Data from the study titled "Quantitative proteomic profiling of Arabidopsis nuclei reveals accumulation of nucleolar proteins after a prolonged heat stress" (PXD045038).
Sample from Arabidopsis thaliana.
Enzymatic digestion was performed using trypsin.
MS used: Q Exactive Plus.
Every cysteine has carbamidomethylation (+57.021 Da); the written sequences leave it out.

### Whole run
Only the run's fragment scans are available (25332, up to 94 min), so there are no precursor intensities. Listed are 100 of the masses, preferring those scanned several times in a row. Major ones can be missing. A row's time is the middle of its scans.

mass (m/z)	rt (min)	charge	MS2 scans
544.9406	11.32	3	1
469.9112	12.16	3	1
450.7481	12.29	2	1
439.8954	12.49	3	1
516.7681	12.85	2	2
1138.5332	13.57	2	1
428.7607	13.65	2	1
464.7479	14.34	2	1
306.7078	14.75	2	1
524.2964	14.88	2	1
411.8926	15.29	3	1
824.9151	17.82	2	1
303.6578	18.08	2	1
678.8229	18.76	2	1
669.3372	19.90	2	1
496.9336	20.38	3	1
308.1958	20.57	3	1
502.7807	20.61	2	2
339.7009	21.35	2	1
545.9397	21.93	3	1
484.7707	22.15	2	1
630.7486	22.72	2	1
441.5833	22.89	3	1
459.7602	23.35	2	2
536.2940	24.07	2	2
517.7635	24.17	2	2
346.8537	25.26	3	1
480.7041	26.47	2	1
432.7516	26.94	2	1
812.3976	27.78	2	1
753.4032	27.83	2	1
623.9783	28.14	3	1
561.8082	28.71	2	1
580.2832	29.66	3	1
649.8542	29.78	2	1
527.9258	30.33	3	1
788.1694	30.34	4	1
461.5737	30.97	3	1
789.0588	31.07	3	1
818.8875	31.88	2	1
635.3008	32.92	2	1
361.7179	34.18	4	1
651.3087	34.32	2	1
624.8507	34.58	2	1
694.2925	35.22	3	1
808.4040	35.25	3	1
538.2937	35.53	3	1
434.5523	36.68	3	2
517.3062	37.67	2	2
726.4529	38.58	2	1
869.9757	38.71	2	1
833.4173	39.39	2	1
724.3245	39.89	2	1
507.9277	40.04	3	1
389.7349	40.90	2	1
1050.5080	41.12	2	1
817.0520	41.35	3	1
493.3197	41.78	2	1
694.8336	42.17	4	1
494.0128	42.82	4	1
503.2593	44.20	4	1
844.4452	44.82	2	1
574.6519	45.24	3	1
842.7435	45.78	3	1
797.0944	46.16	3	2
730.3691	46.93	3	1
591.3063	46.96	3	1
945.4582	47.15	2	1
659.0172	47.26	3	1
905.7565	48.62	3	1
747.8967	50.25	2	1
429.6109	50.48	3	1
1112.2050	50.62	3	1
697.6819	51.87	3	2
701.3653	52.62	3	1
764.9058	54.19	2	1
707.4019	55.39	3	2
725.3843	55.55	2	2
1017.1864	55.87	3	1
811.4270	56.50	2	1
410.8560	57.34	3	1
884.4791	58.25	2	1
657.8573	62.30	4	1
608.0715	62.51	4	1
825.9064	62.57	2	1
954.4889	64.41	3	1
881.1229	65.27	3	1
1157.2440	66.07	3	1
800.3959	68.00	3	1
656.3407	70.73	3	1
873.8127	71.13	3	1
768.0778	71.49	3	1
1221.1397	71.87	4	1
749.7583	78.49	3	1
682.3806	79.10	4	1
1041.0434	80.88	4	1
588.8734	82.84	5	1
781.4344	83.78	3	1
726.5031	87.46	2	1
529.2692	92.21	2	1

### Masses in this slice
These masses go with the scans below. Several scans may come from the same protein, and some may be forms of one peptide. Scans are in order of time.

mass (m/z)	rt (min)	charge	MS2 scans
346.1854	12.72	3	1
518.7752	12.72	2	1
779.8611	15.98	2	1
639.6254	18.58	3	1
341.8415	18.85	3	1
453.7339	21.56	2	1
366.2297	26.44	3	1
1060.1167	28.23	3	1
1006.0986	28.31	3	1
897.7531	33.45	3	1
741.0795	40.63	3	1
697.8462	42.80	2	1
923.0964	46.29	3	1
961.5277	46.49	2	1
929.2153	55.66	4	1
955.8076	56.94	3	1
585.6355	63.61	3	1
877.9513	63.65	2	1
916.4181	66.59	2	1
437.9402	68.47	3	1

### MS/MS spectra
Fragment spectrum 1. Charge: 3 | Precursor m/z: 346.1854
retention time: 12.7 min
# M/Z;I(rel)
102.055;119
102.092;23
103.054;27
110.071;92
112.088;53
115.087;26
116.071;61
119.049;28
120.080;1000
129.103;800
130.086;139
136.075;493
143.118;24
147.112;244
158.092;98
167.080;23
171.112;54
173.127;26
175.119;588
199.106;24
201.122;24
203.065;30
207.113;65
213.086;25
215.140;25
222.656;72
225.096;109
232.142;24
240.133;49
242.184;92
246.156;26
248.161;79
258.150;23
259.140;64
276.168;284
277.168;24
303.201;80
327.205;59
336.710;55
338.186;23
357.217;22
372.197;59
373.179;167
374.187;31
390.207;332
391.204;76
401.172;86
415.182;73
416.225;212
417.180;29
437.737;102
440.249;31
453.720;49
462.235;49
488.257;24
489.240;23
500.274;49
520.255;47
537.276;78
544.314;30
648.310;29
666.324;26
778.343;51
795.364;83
Proposed sequence: LKEEFNTR - 0.99
Source protein: Acetyl-coenzyme A carboxylase carboxyl transferase subunit alpha, chloroplastic (CAC3, Q9LD43)
Marked peaks: {"102.055": "imm E", "112.088": "imm R-NH3", "120.080": "imm F", "158.092": "y1-NH3", "175.119": "y1", "242.184": "b2", "259.140": "y2-NH3", "276.168": "y2", "372.197": "y3-H2O", "373.179": "y3-NH3", "390.207": "y3", "453.720": "y7-NH3²⁺", "462.235": "y7²⁺", "500.274": "b4", "520.255": "y4-NH3", "537.276": "y4", "648.310": "y5-H2O", "666.324": "y5", "778.343": "y6-NH3", "795.364": "y6"}

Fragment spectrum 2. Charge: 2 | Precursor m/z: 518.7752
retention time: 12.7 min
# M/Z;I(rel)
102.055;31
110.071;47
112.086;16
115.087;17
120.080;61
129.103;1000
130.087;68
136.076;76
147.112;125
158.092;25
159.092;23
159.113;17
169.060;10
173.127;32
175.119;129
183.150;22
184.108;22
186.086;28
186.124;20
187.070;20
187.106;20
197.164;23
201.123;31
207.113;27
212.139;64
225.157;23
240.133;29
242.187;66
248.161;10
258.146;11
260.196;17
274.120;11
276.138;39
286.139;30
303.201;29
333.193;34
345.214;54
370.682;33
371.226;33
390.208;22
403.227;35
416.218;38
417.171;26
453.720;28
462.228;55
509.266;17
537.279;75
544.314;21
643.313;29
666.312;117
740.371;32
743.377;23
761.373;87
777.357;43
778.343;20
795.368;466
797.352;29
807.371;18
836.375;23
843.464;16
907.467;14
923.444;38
The same neutral mass as scan 1, at another charge and at about the same time. The peaks in common include that scan's b2, y1, y3, y4, y5, y6 and y7²⁺.
Proposed sequence: LKEEFNTR - 0.99
Source protein: Acetyl-coenzyme A carboxylase carboxyl transferase subunit alpha, chloroplastic (CAC3, Q9LD43)
Marked peaks: {"102.055": "imm E", "112.086": "imm R-NH3", "120.080": "imm F", "158.092": "y1-NH3", "175.119": "y1", "225.157": "b2-NH3", "242.187": "b2", "371.226": "b3", "390.208": "y3", "453.720": "y7-NH3²⁺", "462.228": "y7²⁺", "537.279": "y4", "666.312": "y5", "743.377": "b6-H2O", "761.373": "b6", "777.357": "y6-H2O", "778.343": "y6-NH3", "795.368": "y6", "923.444": "y7"}

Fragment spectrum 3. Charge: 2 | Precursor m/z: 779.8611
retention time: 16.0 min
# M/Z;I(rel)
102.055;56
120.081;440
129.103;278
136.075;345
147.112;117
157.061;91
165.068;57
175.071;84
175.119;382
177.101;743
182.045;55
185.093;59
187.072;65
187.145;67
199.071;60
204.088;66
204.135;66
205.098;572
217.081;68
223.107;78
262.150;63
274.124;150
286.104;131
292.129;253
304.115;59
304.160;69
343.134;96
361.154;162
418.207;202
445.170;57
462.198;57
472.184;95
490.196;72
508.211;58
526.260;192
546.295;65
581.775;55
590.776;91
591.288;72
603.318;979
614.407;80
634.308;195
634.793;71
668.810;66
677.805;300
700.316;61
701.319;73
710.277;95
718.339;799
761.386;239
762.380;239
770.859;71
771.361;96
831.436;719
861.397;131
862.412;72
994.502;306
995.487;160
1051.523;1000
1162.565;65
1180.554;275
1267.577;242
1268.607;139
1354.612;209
Proposed sequence: GFSSEGYIDGKNER - 0.99
Source protein: 3-oxoacyl-[acyl-carrier-protein] synthase I, chloroplastic (KAS1, P52410)
Marked peaks: {"102.055": "imm E", "120.081": "imm F", "136.075": "imm Y", "157.061": "SS-H2O internal", "175.071": "SS internal", "175.119": "y1", "177.101": "a2", "187.072": "EG internal", "199.071": "SE-H2O internal", "205.098": "b2", "217.081": "SE internal", "274.124": "b3-H2O", "286.104": "SSE-H2O internal", "292.129": "b3", "304.115": "SSE internal", "304.160": "y2", "361.154": "b4-H2O", "418.207": "y3", "490.196": "b5-H2O", "508.211": "b5", "526.260": "y9²⁺", "546.295": "y4", "581.775": "y10-H2O²⁺", "590.776": "y10²⁺", "603.318": "y5", "634.308": "y11²⁺", "668.810": "y12-H2O²⁺", "677.805": "y12²⁺", "701.319": "y6-NH3", "710.277": "b7-H2O", "718.339": "y6", "770.859": "prec-H2O²⁺", "771.361": "prec-NH3²⁺", "831.436": "y7", "994.502": "y8", "1051.523": "y9", "1162.565": "y10-H2O", "1180.554": "y10", "1267.577": "y11", "1354.612": "y12"}

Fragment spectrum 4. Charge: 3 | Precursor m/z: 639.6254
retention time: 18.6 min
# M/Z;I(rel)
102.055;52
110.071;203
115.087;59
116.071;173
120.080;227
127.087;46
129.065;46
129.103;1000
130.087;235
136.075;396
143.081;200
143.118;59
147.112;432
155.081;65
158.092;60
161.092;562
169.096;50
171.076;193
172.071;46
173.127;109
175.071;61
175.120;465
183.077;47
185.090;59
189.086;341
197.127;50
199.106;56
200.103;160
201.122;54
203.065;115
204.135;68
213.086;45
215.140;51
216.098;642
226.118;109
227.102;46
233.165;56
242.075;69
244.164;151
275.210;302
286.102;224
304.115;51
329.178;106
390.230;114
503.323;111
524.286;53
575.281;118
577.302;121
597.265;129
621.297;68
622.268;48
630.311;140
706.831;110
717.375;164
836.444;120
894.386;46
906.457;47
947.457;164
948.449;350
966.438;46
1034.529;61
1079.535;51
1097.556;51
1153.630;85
Proposed sequence: TSDSNGSDGPYSM[Oxidation]VLDKK - 0.99
Source protein: EP1-like glycoprotein 2 (At1g78830, Q9ZVA2)
Marked peaks: {"129.103": "y1-H2O", "130.087": "y1-NH3", "136.075": "imm Y", "147.112": "y1", "161.092": "a2", "171.076": "b2-H2O", "189.086": "b2", "275.210": "y2", "286.102": "b3-H2O", "304.115": "b3", "390.230": "y3", "503.323": "y4", "577.302": "y10²⁺", "706.831": "y13²⁺", "836.444": "y7", "1079.535": "y9-NH3"}

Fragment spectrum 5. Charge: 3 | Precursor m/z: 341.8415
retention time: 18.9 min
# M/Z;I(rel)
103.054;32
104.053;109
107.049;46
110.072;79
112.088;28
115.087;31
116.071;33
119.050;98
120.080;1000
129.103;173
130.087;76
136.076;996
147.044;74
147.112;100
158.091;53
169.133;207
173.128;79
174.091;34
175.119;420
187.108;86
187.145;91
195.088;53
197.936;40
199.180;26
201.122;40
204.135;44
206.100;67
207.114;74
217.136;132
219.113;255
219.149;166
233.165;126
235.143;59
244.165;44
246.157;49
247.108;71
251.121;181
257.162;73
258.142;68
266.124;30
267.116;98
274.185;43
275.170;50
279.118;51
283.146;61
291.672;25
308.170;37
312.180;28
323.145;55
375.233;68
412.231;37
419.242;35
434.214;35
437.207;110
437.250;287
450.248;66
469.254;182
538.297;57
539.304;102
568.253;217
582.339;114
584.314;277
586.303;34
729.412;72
Proposed sequence: YMFIGHQK - 0.99
Source protein: Acetyl-coenzyme A carboxylase carboxyl transferase subunit alpha, chloroplastic (CAC3, Q9LD43)
Marked peaks: {"104.053": "imm M", "110.072": "imm H", "120.080": "imm F", "129.103": "y1-H2O", "130.087": "y1-NH3", "136.076": "imm Y", "147.112": "y1", "257.162": "y2-H2O", "258.142": "y2-NH3", "267.116": "a2", "275.170": "y2", "291.672": "y5²⁺", "308.170": "IGH internal", "323.145": "GHQ internal", "412.231": "y3", "469.254": "y4", "582.339": "y5", "729.412": "y6"}

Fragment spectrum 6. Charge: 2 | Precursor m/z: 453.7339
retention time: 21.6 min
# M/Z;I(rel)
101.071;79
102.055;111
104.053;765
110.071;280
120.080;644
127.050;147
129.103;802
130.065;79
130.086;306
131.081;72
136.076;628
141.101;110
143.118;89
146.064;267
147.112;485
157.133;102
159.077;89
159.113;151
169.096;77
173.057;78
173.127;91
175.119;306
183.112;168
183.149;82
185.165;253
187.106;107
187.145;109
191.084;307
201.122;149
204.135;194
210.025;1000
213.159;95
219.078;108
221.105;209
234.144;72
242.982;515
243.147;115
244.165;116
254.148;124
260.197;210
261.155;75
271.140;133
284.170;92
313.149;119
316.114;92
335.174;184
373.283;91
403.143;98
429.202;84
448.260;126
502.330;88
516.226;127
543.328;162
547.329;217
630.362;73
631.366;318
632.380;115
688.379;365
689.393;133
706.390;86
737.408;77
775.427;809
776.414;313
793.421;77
Proposed sequence: MSGEELLK - 0.99
Source protein: Acetyl-coenzyme A carboxylase carboxyl transferase subunit alpha, chloroplastic (CAC3, Q9LD43)
Marked peaks: {"102.055": "imm E", "104.053": "imm M", "129.103": "y1-H2O", "130.086": "y1-NH3", "147.112": "y1", "191.084": "a2", "219.078": "b2", "260.197": "y2", "316.114": "GEE internal", "373.283": "y3", "403.143": "SGEE internal", "502.330": "y4", "631.366": "y5", "688.379": "y6", "775.427": "y7"}

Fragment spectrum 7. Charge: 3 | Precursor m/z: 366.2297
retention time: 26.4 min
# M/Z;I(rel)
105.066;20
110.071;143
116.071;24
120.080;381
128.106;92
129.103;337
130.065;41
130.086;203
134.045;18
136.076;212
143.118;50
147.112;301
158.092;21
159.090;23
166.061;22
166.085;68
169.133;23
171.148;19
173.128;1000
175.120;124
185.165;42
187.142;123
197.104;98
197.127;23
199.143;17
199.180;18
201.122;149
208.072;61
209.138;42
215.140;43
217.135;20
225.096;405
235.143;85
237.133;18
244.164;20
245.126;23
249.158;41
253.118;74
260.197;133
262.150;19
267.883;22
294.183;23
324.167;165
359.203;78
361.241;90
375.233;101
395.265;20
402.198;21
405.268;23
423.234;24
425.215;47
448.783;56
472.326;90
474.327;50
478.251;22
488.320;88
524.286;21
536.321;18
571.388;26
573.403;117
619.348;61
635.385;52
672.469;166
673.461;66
Proposed sequence: SISHVVITLK - 0.99
Source protein: RuvB-like protein 1 (RIN1, Q9FMR9)
Marked peaks: {"110.071": "imm H", "129.103": "y1-H2O", "130.086": "y1-NH3", "147.112": "y1", "171.148": "VV-CO internal", "173.128": "a2", "187.142": "IT-CO internal", "197.104": "SH-CO internal", "197.127": "IT-H2O internal", "199.143": "VV internal", "201.122": "b2", "209.138": "HV-CO internal", "215.140": "IT internal", "225.096": "SH internal", "237.133": "HV internal", "260.197": "y2", "324.167": "SHV internal", "361.241": "y3", "405.268": "y7²⁺", "423.234": "SHVV internal", "425.215": "b4", "448.783": "y8²⁺", "474.327": "y4", "524.286": "b5", "573.403": "y5", "672.469": "y6"}

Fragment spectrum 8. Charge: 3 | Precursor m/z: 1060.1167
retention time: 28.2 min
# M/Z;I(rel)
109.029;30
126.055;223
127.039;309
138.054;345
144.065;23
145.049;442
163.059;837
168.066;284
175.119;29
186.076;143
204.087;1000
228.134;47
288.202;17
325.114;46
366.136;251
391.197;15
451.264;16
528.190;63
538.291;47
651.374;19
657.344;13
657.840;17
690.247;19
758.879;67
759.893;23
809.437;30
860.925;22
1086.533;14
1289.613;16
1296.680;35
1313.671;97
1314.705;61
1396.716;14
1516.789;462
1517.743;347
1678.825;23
Proposed sequence: INYN[Glycan:HexNAc2Hex9]GTISYLR - 0.90
Source protein: EP1-like glycoprotein 2 (At1g78830, Q9ZVA2) (or a close relative)
Marked peaks: {"138.054": "ox HexNAc fragment", "144.065": "ox HexNAc fragment", "168.066": "ox HexNAc-2H2O", "175.119": "y1", "186.076": "ox HexNAc-H2O", "204.087": "ox HexNAc", "228.134": "b2", "288.202": "y2", "366.136": "ox HexHexNAc", "391.197": "b3", "451.264": "y3", "528.190": "ox Hex2HexNAc", "538.291": "y4", "651.374": "y5", "657.344": "Y0²⁺", "657.840": "Y0²⁺+i", "758.879": "Y1²⁺", "809.437": "y7", "1313.671": "Y0", "1516.789": "Y1"}

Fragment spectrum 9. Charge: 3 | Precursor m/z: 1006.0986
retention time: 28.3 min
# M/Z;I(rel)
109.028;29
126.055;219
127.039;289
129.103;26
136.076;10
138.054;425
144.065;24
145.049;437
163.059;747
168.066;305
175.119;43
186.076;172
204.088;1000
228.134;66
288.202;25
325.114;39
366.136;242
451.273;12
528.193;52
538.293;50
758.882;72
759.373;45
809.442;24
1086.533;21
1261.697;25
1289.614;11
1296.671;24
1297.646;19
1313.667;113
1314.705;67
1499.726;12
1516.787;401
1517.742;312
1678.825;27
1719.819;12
Proposed sequence: INYN[Glycan:HexNAc2Hex8]GTISYLR - 0.90
Source protein: EP1-like glycoprotein 2 (At1g78830, Q9ZVA2) (or a close relative)
Marked peaks: {"136.076": "imm Y", "138.054": "ox HexNAc fragment", "144.065": "ox HexNAc fragment", "168.066": "ox HexNAc-2H2O", "175.119": "y1", "186.076": "ox HexNAc-H2O", "204.088": "ox HexNAc", "228.134": "b2", "288.202": "y2", "366.136": "ox HexHexNAc", "451.273": "y3", "528.193": "ox Hex2HexNAc", "538.293": "y4", "758.882": "Y1²⁺", "759.373": "b7-NH3", "809.442": "y7", "1313.667": "Y0", "1516.787": "Y1", "1719.819": "Y2"}

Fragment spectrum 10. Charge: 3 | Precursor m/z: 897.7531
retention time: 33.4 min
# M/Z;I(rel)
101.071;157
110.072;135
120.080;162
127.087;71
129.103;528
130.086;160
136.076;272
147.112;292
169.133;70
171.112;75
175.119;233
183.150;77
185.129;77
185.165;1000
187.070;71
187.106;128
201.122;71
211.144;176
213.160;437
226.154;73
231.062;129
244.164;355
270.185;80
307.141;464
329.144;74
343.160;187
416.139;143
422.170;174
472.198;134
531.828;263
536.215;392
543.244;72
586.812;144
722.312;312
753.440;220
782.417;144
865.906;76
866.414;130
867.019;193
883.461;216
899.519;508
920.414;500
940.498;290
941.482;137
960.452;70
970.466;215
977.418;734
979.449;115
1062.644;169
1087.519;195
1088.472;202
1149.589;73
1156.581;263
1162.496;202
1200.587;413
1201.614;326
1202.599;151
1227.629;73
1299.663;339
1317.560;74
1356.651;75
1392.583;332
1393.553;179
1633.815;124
Proposed sequence: IVGVEHFTGPYVN[Deamidated]DGQGPTSVNDCK - 0.90; else IVGVEHFTGPYVNDGQGPTSVNDCK selected as M+1 - 0.05
The extra dalton could be deamidation or an isotope peak.
Source protein: EP1-like glycoprotein 2 (At1g78830, Q9ZVA2) (or a close relative)
Marked peaks, assuming the first: {"101.071": "imm Q", "110.072": "imm H", "120.080": "imm F", "129.103": "y1-H2O", "130.086": "y1-NH3", "136.076": "imm Y", "147.112": "y1", "185.165": "a2", "187.106": "SV internal", "213.160": "b2", "231.062": "N[Deamidated]D internal", "270.185": "b3", "307.141": "y2", "329.144": "VND internal", "343.160": "GPTS internal", "416.139": "N[Deamidated]DGQ internal", "422.170": "y3", "536.215": "y4", "722.312": "y6", "782.417": "b7", "883.461": "b8", "920.414": "y8", "940.498": "b9", "977.418": "y9", "1088.472": "y10-NH3", "1162.496": "y11", "1200.587": "b11", "1299.663": "b12", "1392.583": "y13"}

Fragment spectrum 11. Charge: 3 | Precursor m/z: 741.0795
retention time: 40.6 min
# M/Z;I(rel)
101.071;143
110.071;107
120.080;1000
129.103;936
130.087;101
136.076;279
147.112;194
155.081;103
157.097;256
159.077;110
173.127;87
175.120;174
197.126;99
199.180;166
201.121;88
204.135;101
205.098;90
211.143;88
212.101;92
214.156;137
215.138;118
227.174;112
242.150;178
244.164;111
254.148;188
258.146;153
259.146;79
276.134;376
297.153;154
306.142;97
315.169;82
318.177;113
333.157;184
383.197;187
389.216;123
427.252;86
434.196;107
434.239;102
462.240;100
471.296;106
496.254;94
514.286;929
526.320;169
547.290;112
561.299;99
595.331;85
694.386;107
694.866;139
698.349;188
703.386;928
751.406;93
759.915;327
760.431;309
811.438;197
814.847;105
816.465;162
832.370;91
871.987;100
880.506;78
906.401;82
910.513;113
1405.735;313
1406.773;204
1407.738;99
Proposed sequence: GVTGFQILPNGNIVLHDKNGK - 0.99
Source protein: EP1-like glycoprotein 2 (At1g78830, Q9ZVA2)
Marked peaks: {"101.071": "imm Q", "110.071": "imm H", "120.080": "imm F", "129.103": "a2", "130.087": "y1-NH3", "147.112": "y1", "157.097": "b2", "159.077": "TG internal", "199.180": "IL-CO internal", "204.135": "y2", "205.098": "GF internal", "211.143": "LP internal", "212.101": "PN internal", "214.156": "QI-CO internal", "227.174": "IL internal", "242.150": "QI internal", "258.146": "b3", "276.134": "FQ internal", "297.153": "b4-H2O", "315.169": "b4", "318.177": "y3", "333.157": "GFQ internal", "389.216": "FQI internal", "434.239": "a5", "462.240": "b5", "496.254": "PNGNI internal", "561.299": "y5", "694.386": "y13-H2O²⁺", "694.866": "y13-NH3²⁺", "698.349": "y6", "703.386": "b7", "751.406": "y14-NH3²⁺", "759.915": "y14²⁺", "811.438": "y7", "816.465": "b8", "871.987": "y16-NH3²⁺", "880.506": "y16²⁺", "910.513": "y8", "1405.735": "y13"}

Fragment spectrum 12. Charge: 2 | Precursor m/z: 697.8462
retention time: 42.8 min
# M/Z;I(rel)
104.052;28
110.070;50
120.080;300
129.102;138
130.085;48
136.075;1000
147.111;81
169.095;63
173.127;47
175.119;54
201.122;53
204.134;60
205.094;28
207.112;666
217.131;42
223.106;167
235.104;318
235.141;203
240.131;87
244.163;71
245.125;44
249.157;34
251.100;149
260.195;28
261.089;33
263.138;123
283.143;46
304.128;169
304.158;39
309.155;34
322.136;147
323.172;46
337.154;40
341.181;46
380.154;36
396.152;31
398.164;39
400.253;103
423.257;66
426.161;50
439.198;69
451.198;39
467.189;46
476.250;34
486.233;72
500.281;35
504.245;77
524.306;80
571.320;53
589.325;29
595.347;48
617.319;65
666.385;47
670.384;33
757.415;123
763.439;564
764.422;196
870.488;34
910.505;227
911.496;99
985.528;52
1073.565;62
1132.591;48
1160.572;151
Proposed sequence: AYSYFPAATYLK - 0.90
Source protein: EP1-like glycoprotein 2 (At1g78830, Q9ZVA2)
Marked peaks: {"120.080": "imm F", "129.102": "y1-H2O", "130.085": "y1-NH3", "136.075": "imm Y", "147.111": "y1", "169.095": "PA internal", "207.112": "a2", "223.106": "YS-CO internal", "235.104": "b2", "240.131": "PAA internal", "251.100": "YS internal", "260.195": "y2", "304.128": "b3-H2O", "322.136": "b3", "341.181": "PAAT internal", "423.257": "y3", "467.189": "b4-H2O", "504.245": "PAATY internal", "524.306": "y4", "595.347": "y5", "666.385": "y6", "763.439": "y7", "910.505": "y8", "1073.565": "y9"}

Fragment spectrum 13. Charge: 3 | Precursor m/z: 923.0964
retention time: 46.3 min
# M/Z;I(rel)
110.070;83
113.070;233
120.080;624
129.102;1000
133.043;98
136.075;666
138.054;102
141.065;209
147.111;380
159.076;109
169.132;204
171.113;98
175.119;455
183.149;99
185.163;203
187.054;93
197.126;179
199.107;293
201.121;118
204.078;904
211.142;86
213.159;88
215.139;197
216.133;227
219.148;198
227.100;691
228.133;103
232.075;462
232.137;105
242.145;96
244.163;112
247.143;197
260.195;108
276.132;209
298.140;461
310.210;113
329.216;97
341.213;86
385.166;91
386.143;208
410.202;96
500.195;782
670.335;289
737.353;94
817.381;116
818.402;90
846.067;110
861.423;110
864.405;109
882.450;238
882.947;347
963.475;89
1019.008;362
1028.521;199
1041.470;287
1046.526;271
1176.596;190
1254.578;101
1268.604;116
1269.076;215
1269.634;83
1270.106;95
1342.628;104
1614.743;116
Proposed sequence: CAPEASDPVILSNASDVSHFGYFQR - 0.90
Source protein: VAMP-like protein YKT61 (YKT61, Q9ZRD6)
Marked peaks: {"110.070": "imm H", "120.080": "imm F", "133.043": "a1", "136.075": "imm Y", "175.119": "y1", "204.078": "a2", "232.075": "b2", "298.140": "APE internal", "310.210": "PVI internal", "500.195": "PEASD internal", "670.335": "y5", "846.067": "y23³⁺", "864.405": "y15²⁺", "1019.008": "y18²⁺", "1041.470": "y8", "1268.604": "y23²⁺", "1342.628": "y11", "1614.743": "y14"}

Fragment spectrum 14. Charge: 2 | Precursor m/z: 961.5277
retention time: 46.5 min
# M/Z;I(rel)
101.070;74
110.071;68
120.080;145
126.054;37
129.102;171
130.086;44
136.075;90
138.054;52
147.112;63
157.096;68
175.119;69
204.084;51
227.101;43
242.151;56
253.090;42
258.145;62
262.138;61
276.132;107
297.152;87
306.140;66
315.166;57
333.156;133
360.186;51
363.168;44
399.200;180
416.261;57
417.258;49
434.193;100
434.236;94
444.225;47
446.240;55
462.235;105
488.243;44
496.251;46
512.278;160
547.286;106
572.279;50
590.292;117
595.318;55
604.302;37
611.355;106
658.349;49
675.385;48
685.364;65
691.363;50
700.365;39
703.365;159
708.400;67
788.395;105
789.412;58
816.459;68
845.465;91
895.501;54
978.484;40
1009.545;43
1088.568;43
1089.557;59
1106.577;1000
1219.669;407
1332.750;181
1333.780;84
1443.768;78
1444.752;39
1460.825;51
Relative to scan 11, this peptide measures about 299.18 Da lighter. Shared peaks include that scan's b2, b3, b4, b5, b8 and y1. Moved by the same mass: that scan's y13 to 1106.577 (y10 here).
Proposed sequence: GVTGFQILPNGNIVLHDK - 0.99
Source protein: EP1-like glycoprotein 2 (At1g78830, Q9ZVA2)
Marked peaks: {"101.070": "imm Q", "110.071": "imm H", "120.080": "imm F", "129.102": "a2", "130.086": "y1-NH3", "147.112": "y1", "157.096": "b2", "242.151": "QI internal", "258.145": "b3", "262.138": "y2", "276.132": "FQ internal", "297.152": "b4-H2O", "315.166": "b4", "333.156": "GFQ internal", "399.200": "y3", "434.236": "a5", "444.225": "b5-H2O", "446.240": "GFQI internal", "462.235": "b5", "496.251": "PNGNI internal", "512.278": "y4", "572.279": "b6-H2O", "590.292": "b6", "595.318": "PNGNIV internal", "611.355": "y5", "675.385": "a7", "685.364": "b7-H2O", "703.365": "b7", "816.459": "b8", "895.501": "y8", "1009.545": "y9", "1088.568": "y10-H2O", "1089.557": "y10-NH3", "1106.577": "y10", "1219.669": "y11", "1332.750": "y12", "1443.768": "y13-NH3", "1460.825": "y13"}

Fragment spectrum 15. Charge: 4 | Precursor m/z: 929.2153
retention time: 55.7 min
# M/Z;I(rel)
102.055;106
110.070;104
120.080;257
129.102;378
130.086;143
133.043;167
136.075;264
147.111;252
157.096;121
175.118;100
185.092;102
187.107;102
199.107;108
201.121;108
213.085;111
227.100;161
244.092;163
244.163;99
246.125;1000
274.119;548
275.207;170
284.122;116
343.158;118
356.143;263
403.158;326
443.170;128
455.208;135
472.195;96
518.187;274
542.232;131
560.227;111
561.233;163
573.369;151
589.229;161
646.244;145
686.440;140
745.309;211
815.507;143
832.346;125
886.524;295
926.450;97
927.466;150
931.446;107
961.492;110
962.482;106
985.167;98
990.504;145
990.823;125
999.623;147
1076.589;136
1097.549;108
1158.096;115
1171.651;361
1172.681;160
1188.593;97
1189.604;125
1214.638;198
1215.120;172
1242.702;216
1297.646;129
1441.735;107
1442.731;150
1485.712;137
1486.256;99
Proposed sequence: CLEDAGVSPEEVNYINAHATSTLAGDLAEINAIKK - 0.90
Source protein: 3-oxoacyl-[acyl-carrier-protein] synthase I, chloroplastic (KAS1, P52410)
Marked peaks: {"102.055": "imm E", "110.070": "imm H", "129.102": "y1-H2O", "130.086": "y1-NH3", "133.043": "a1", "136.075": "imm Y", "147.111": "y1", "157.096": "GV internal", "185.092": "SP internal", "187.107": "VS internal", "199.107": "PE-CO internal", "227.100": "PE internal", "244.092": "DAG internal", "246.125": "a2", "274.119": "b2", "275.207": "y2", "343.158": "EVN internal", "356.143": "PEE internal", "403.158": "b3", "443.170": "SPEE internal", "455.208": "PEEV internal", "518.187": "b4", "561.233": "a5", "573.369": "y5", "589.229": "b5", "646.244": "b6", "686.440": "y6", "745.309": "b7", "815.507": "y7", "832.346": "b8", "886.524": "y8", "961.492": "y27³⁺", "990.504": "y28³⁺", "999.623": "y9", "1171.651": "y11", "1214.638": "y23²⁺", "1242.702": "y12", "1441.735": "y27²⁺"}

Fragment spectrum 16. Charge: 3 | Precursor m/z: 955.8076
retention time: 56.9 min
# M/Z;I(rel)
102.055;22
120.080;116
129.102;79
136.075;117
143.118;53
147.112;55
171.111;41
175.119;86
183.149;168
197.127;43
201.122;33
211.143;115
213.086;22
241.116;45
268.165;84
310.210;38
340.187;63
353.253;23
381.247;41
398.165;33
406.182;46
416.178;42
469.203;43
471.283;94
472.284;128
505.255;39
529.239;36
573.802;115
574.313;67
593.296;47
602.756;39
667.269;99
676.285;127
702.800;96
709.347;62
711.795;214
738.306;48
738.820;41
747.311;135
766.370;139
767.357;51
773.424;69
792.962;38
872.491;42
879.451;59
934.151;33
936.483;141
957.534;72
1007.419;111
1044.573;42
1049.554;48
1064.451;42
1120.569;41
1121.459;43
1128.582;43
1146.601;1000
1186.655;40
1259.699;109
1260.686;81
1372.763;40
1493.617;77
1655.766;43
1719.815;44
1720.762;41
Proposed sequence: RGEADM[Oxidation]M[Oxidation]IAGGTEAAIIPIGLGGFVACR - 0.99
Source protein: 3-oxoacyl-[acyl-carrier-protein] synthase I, chloroplastic (KAS1, P52410)
Marked peaks: {"102.055": "imm E", "120.080": "imm F", "143.118": "IG-CO internal", "171.111": "IG internal", "175.119": "y1", "183.149": "IP-CO internal", "211.143": "IP internal", "268.165": "PIG internal", "381.247": "IPIG internal", "406.182": "y3", "505.255": "y4", "529.239": "b5", "573.802": "y11²⁺", "602.756": "b12-H2O²⁺", "667.269": "b13-H2O²⁺", "676.285": "b6", "702.800": "b14-H2O²⁺", "709.347": "y6", "711.795": "b14²⁺", "738.306": "b15-H2O²⁺", "738.820": "b15-NH3²⁺", "747.311": "b15²⁺", "766.370": "y7", "879.451": "y8", "936.483": "y9", "1007.419": "b9", "1049.554": "y10", "1064.451": "b10", "1121.459": "b11", "1146.601": "y11", "1259.699": "y12", "1372.763": "y13", "1493.617": "b15", "1719.815": "b17"}

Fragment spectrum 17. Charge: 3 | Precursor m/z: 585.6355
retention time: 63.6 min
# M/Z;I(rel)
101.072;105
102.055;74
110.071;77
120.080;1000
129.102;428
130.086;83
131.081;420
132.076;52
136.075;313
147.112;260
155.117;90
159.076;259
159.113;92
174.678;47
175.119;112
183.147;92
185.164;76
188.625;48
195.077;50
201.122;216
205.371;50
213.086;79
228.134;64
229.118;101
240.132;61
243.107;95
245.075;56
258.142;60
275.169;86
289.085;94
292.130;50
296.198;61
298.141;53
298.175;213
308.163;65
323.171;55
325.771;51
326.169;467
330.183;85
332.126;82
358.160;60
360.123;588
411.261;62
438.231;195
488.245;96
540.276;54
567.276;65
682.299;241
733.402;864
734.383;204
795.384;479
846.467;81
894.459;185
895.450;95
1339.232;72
Proposed sequence: SAFSLLNQVLDEYQK - 0.99
Source protein: VAMP-like protein YKT61 (YKT61, Q9ZRD6)
Marked peaks: {"101.072": "imm Q", "102.055": "imm E", "120.080": "imm F", "129.102": "y1-H2O", "130.086": "y1-NH3", "131.081": "a2", "136.075": "imm Y", "147.112": "y1", "159.076": "b2", "201.122": "SL internal", "228.134": "LN internal", "229.118": "LD internal", "243.107": "NQ internal", "245.075": "DE internal", "258.142": "y2-NH3", "275.169": "y2", "292.130": "YQ internal", "358.160": "LDE internal", "438.231": "y3", "488.245": "b5-H2O", "567.276": "y4", "682.299": "y5", "795.384": "y6", "894.459": "y7"}

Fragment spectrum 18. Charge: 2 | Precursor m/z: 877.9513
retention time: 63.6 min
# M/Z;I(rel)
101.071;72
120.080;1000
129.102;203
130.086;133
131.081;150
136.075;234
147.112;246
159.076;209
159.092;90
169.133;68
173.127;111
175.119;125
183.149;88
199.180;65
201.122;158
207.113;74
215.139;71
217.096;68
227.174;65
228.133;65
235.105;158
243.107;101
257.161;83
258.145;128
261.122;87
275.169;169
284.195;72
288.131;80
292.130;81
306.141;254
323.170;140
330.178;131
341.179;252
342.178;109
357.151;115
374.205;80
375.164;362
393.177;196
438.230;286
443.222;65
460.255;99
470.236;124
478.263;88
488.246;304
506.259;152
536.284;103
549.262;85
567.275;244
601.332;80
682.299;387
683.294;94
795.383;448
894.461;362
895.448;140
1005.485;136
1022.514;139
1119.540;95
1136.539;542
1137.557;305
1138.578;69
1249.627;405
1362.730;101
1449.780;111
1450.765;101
The same neutral mass as scan 17, in a different charge state and at about the same time. Shared peaks include scan 17's b2, y1, y2, y3, y4, y5, y6 and y7.
Proposed sequence: SAFSLLNQVLDEYQK - 0.99
Source protein: VAMP-like protein YKT61 (YKT61, Q9ZRD6)
Marked peaks: {"101.071": "imm Q", "120.080": "imm F", "129.102": "y1-H2O", "130.086": "y1-NH3", "131.081": "a2", "136.075": "imm Y", "147.112": "y1", "159.076": "b2", "173.127": "SL-CO internal", "199.180": "LL-CO internal", "201.122": "SL internal", "207.113": "FS-CO internal", "217.096": "FS-H2O internal", "227.174": "LL internal", "228.133": "LN internal", "235.105": "FS internal", "243.107": "NQ internal", "257.161": "y2-H2O", "258.145": "y2-NH3", "275.169": "y2", "288.131": "b3-H2O", "292.130": "YQ internal", "306.141": "b3", "342.178": "NQV internal", "375.164": "b4-H2O", "393.177": "b4", "438.230": "y3", "478.263": "a5", "488.246": "b5-H2O", "506.259": "b5", "549.262": "y4-H2O", "567.275": "y4", "601.332": "b6-H2O", "682.299": "y5", "795.383": "y6", "894.461": "y7", "1005.485": "y8-NH3", "1022.514": "y8", "1119.540": "y9-NH3", "1136.539": "y9", "1249.627": "y10", "1362.730": "y11", "1449.780": "y12"}

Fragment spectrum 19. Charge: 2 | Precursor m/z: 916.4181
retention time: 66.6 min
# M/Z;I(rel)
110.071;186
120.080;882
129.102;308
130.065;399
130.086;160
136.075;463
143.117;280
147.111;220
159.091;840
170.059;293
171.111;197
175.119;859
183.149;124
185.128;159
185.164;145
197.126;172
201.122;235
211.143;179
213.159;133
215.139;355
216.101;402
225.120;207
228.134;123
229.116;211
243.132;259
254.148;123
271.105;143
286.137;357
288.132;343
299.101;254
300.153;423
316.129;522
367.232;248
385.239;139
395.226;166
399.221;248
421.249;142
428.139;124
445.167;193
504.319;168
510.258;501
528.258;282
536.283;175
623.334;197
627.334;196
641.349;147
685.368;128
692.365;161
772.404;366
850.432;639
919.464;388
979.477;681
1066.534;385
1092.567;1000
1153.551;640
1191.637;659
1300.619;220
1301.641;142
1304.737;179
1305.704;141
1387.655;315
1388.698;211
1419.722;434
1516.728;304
Proposed sequence: WEESFSFFSTYFVR - 0.99
Source protein: EP1-like glycoprotein 2 (At1g78830, Q9ZVA2)
Marked peaks: {"120.080": "imm F", "136.075": "imm Y", "159.091": "imm W", "175.119": "y1", "288.132": "a2", "316.129": "b2", "421.249": "y3", "445.167": "b3", "685.368": "y5", "772.404": "y6", "919.464": "y7", "1066.534": "y8", "1153.551": "y9", "1300.619": "y10", "1387.655": "y11", "1516.728": "y12"}
Probable second peptide in the scan: ELGIDIVIEGTGVFVDR (2+, m/z 916.49): b2 243.132, b3 300.153, y4 536.283, b6 641.349, y9 979.477, y10 1092.567, y11 1191.637

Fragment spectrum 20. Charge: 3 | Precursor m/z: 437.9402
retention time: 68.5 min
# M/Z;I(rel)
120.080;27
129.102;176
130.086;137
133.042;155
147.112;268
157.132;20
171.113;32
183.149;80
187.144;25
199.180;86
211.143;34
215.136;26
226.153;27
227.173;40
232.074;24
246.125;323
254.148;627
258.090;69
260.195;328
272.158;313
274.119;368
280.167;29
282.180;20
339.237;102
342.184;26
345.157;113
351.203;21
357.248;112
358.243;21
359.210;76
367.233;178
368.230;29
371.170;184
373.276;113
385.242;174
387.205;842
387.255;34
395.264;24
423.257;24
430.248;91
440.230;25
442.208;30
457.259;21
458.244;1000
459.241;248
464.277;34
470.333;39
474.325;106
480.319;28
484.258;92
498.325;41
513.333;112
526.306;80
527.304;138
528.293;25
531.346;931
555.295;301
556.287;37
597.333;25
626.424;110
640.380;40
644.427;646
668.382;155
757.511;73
Proposed sequence: CLLAPLLGTLIK - 0.99
Source protein: EP1-like glycoprotein 2 (At1g78830, Q9ZVA2) (or a close relative)
Marked peaks: {"129.102": "y1-H2O", "130.086": "y1-NH3", "133.042": "a1", "147.112": "y1", "171.113": "LG internal", "183.149": "PL-CO internal", "187.144": "y3²⁺", "199.180": "LL-CO internal", "211.143": "PL internal", "215.136": "TL internal", "227.173": "LL internal", "246.125": "a2", "254.148": "LGT-H2O internal", "260.195": "y2", "272.158": "LGT internal", "274.119": "b2", "282.180": "LAP internal", "359.210": "a3", "373.276": "y3", "385.242": "LLGT internal", "387.205": "b3", "395.264": "LLAP internal", "430.248": "a4", "440.230": "b4-H2O", "458.244": "b4", "474.325": "y4", "513.333": "y5-H2O", "531.346": "y5", "555.295": "b5", "626.424": "y6-H2O", "640.380": "a6", "644.427": "y6", "668.382": "b6", "757.511": "y7"}

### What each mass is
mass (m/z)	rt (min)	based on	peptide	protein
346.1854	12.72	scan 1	LKEEFNTR	CAC3
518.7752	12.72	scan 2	LKEEFNTR	CAC3
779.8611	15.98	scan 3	GFSSEGYIDGKNER	KAS1
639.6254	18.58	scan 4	TSDSNGSDGPYSM[Oxidation]VLDKK	At1g78830
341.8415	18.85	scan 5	YMFIGHQK	CAC3
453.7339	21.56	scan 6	MSGEELLK	CAC3
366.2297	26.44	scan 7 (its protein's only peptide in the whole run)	SISHVVITLK	RIN1 (rests on one peptide)
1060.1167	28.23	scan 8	INYN[Glycan:HexNAc2Hex9]GTISYLR	At1g78830 (or a close relative)
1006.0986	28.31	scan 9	INYN[Glycan:HexNAc2Hex8]GTISYLR	At1g78830 (or a close relative)
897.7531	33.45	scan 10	IVGVEHFTGPYVN[Deamidated]DGQGPTSVNDCK	At1g78830 (or a close relative)
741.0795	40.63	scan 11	GVTGFQILPNGNIVLHDKNGK	At1g78830
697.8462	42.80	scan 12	AYSYFPAATYLK	At1g78830
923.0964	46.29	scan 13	CAPEASDPVILSNASDVSHFGYFQR	YKT61
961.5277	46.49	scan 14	GVTGFQILPNGNIVLHDK	At1g78830
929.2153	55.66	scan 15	CLEDAGVSPEEVNYINAHATSTLAGDLAEINAIKK	KAS1
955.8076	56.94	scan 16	RGEADM[Oxidation]M[Oxidation]IAGGTEAAIIPIGLGGFVACR	KAS1
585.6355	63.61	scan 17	SAFSLLNQVLDEYQK	YKT61
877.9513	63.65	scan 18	SAFSLLNQVLDEYQK	YKT61
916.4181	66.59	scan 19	WEESFSFFSTYFVR	At1g78830
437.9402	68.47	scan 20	CLLAPLLGTLIK	At1g78830 (or a close relative)

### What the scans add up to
- Scans 1, 2, 5 and 6: 3 peptides of Acetyl-coenzyme A carboxylase carboxyl transferase subunit alpha, chloroplastic (CAC3, Q9LD43). These scans cover residues 202-209, 389-396 and 519-526 of its 769 residues.
- Scans 3, 15 and 16: 3 peptides of 3-oxoacyl-[acyl-carrier-protein] synthase I, chloroplastic (KAS1, P52410). These scans cover residues 113-126, 240-267 and 347-381 of its 473 residues.
- Scans 4, 8, 9, 10, 11, 12, 14, 19 and 20: 8 peptides of EP1-like glycoprotein 2 (At1g78830, Q9ZVA2). These scans cover residues 136-156, 187-204, 286-296, 305-330, 387-411 and 432-443 of its 455 residues. 3 of the peptides could also come from a close relative.
- Scans 13, 17 and 18: 2 peptides of VAMP-like protein YKT61 (YKT61, Q9ZRD6). These scans cover residues 11-35 and 90-104 of its 199 residues.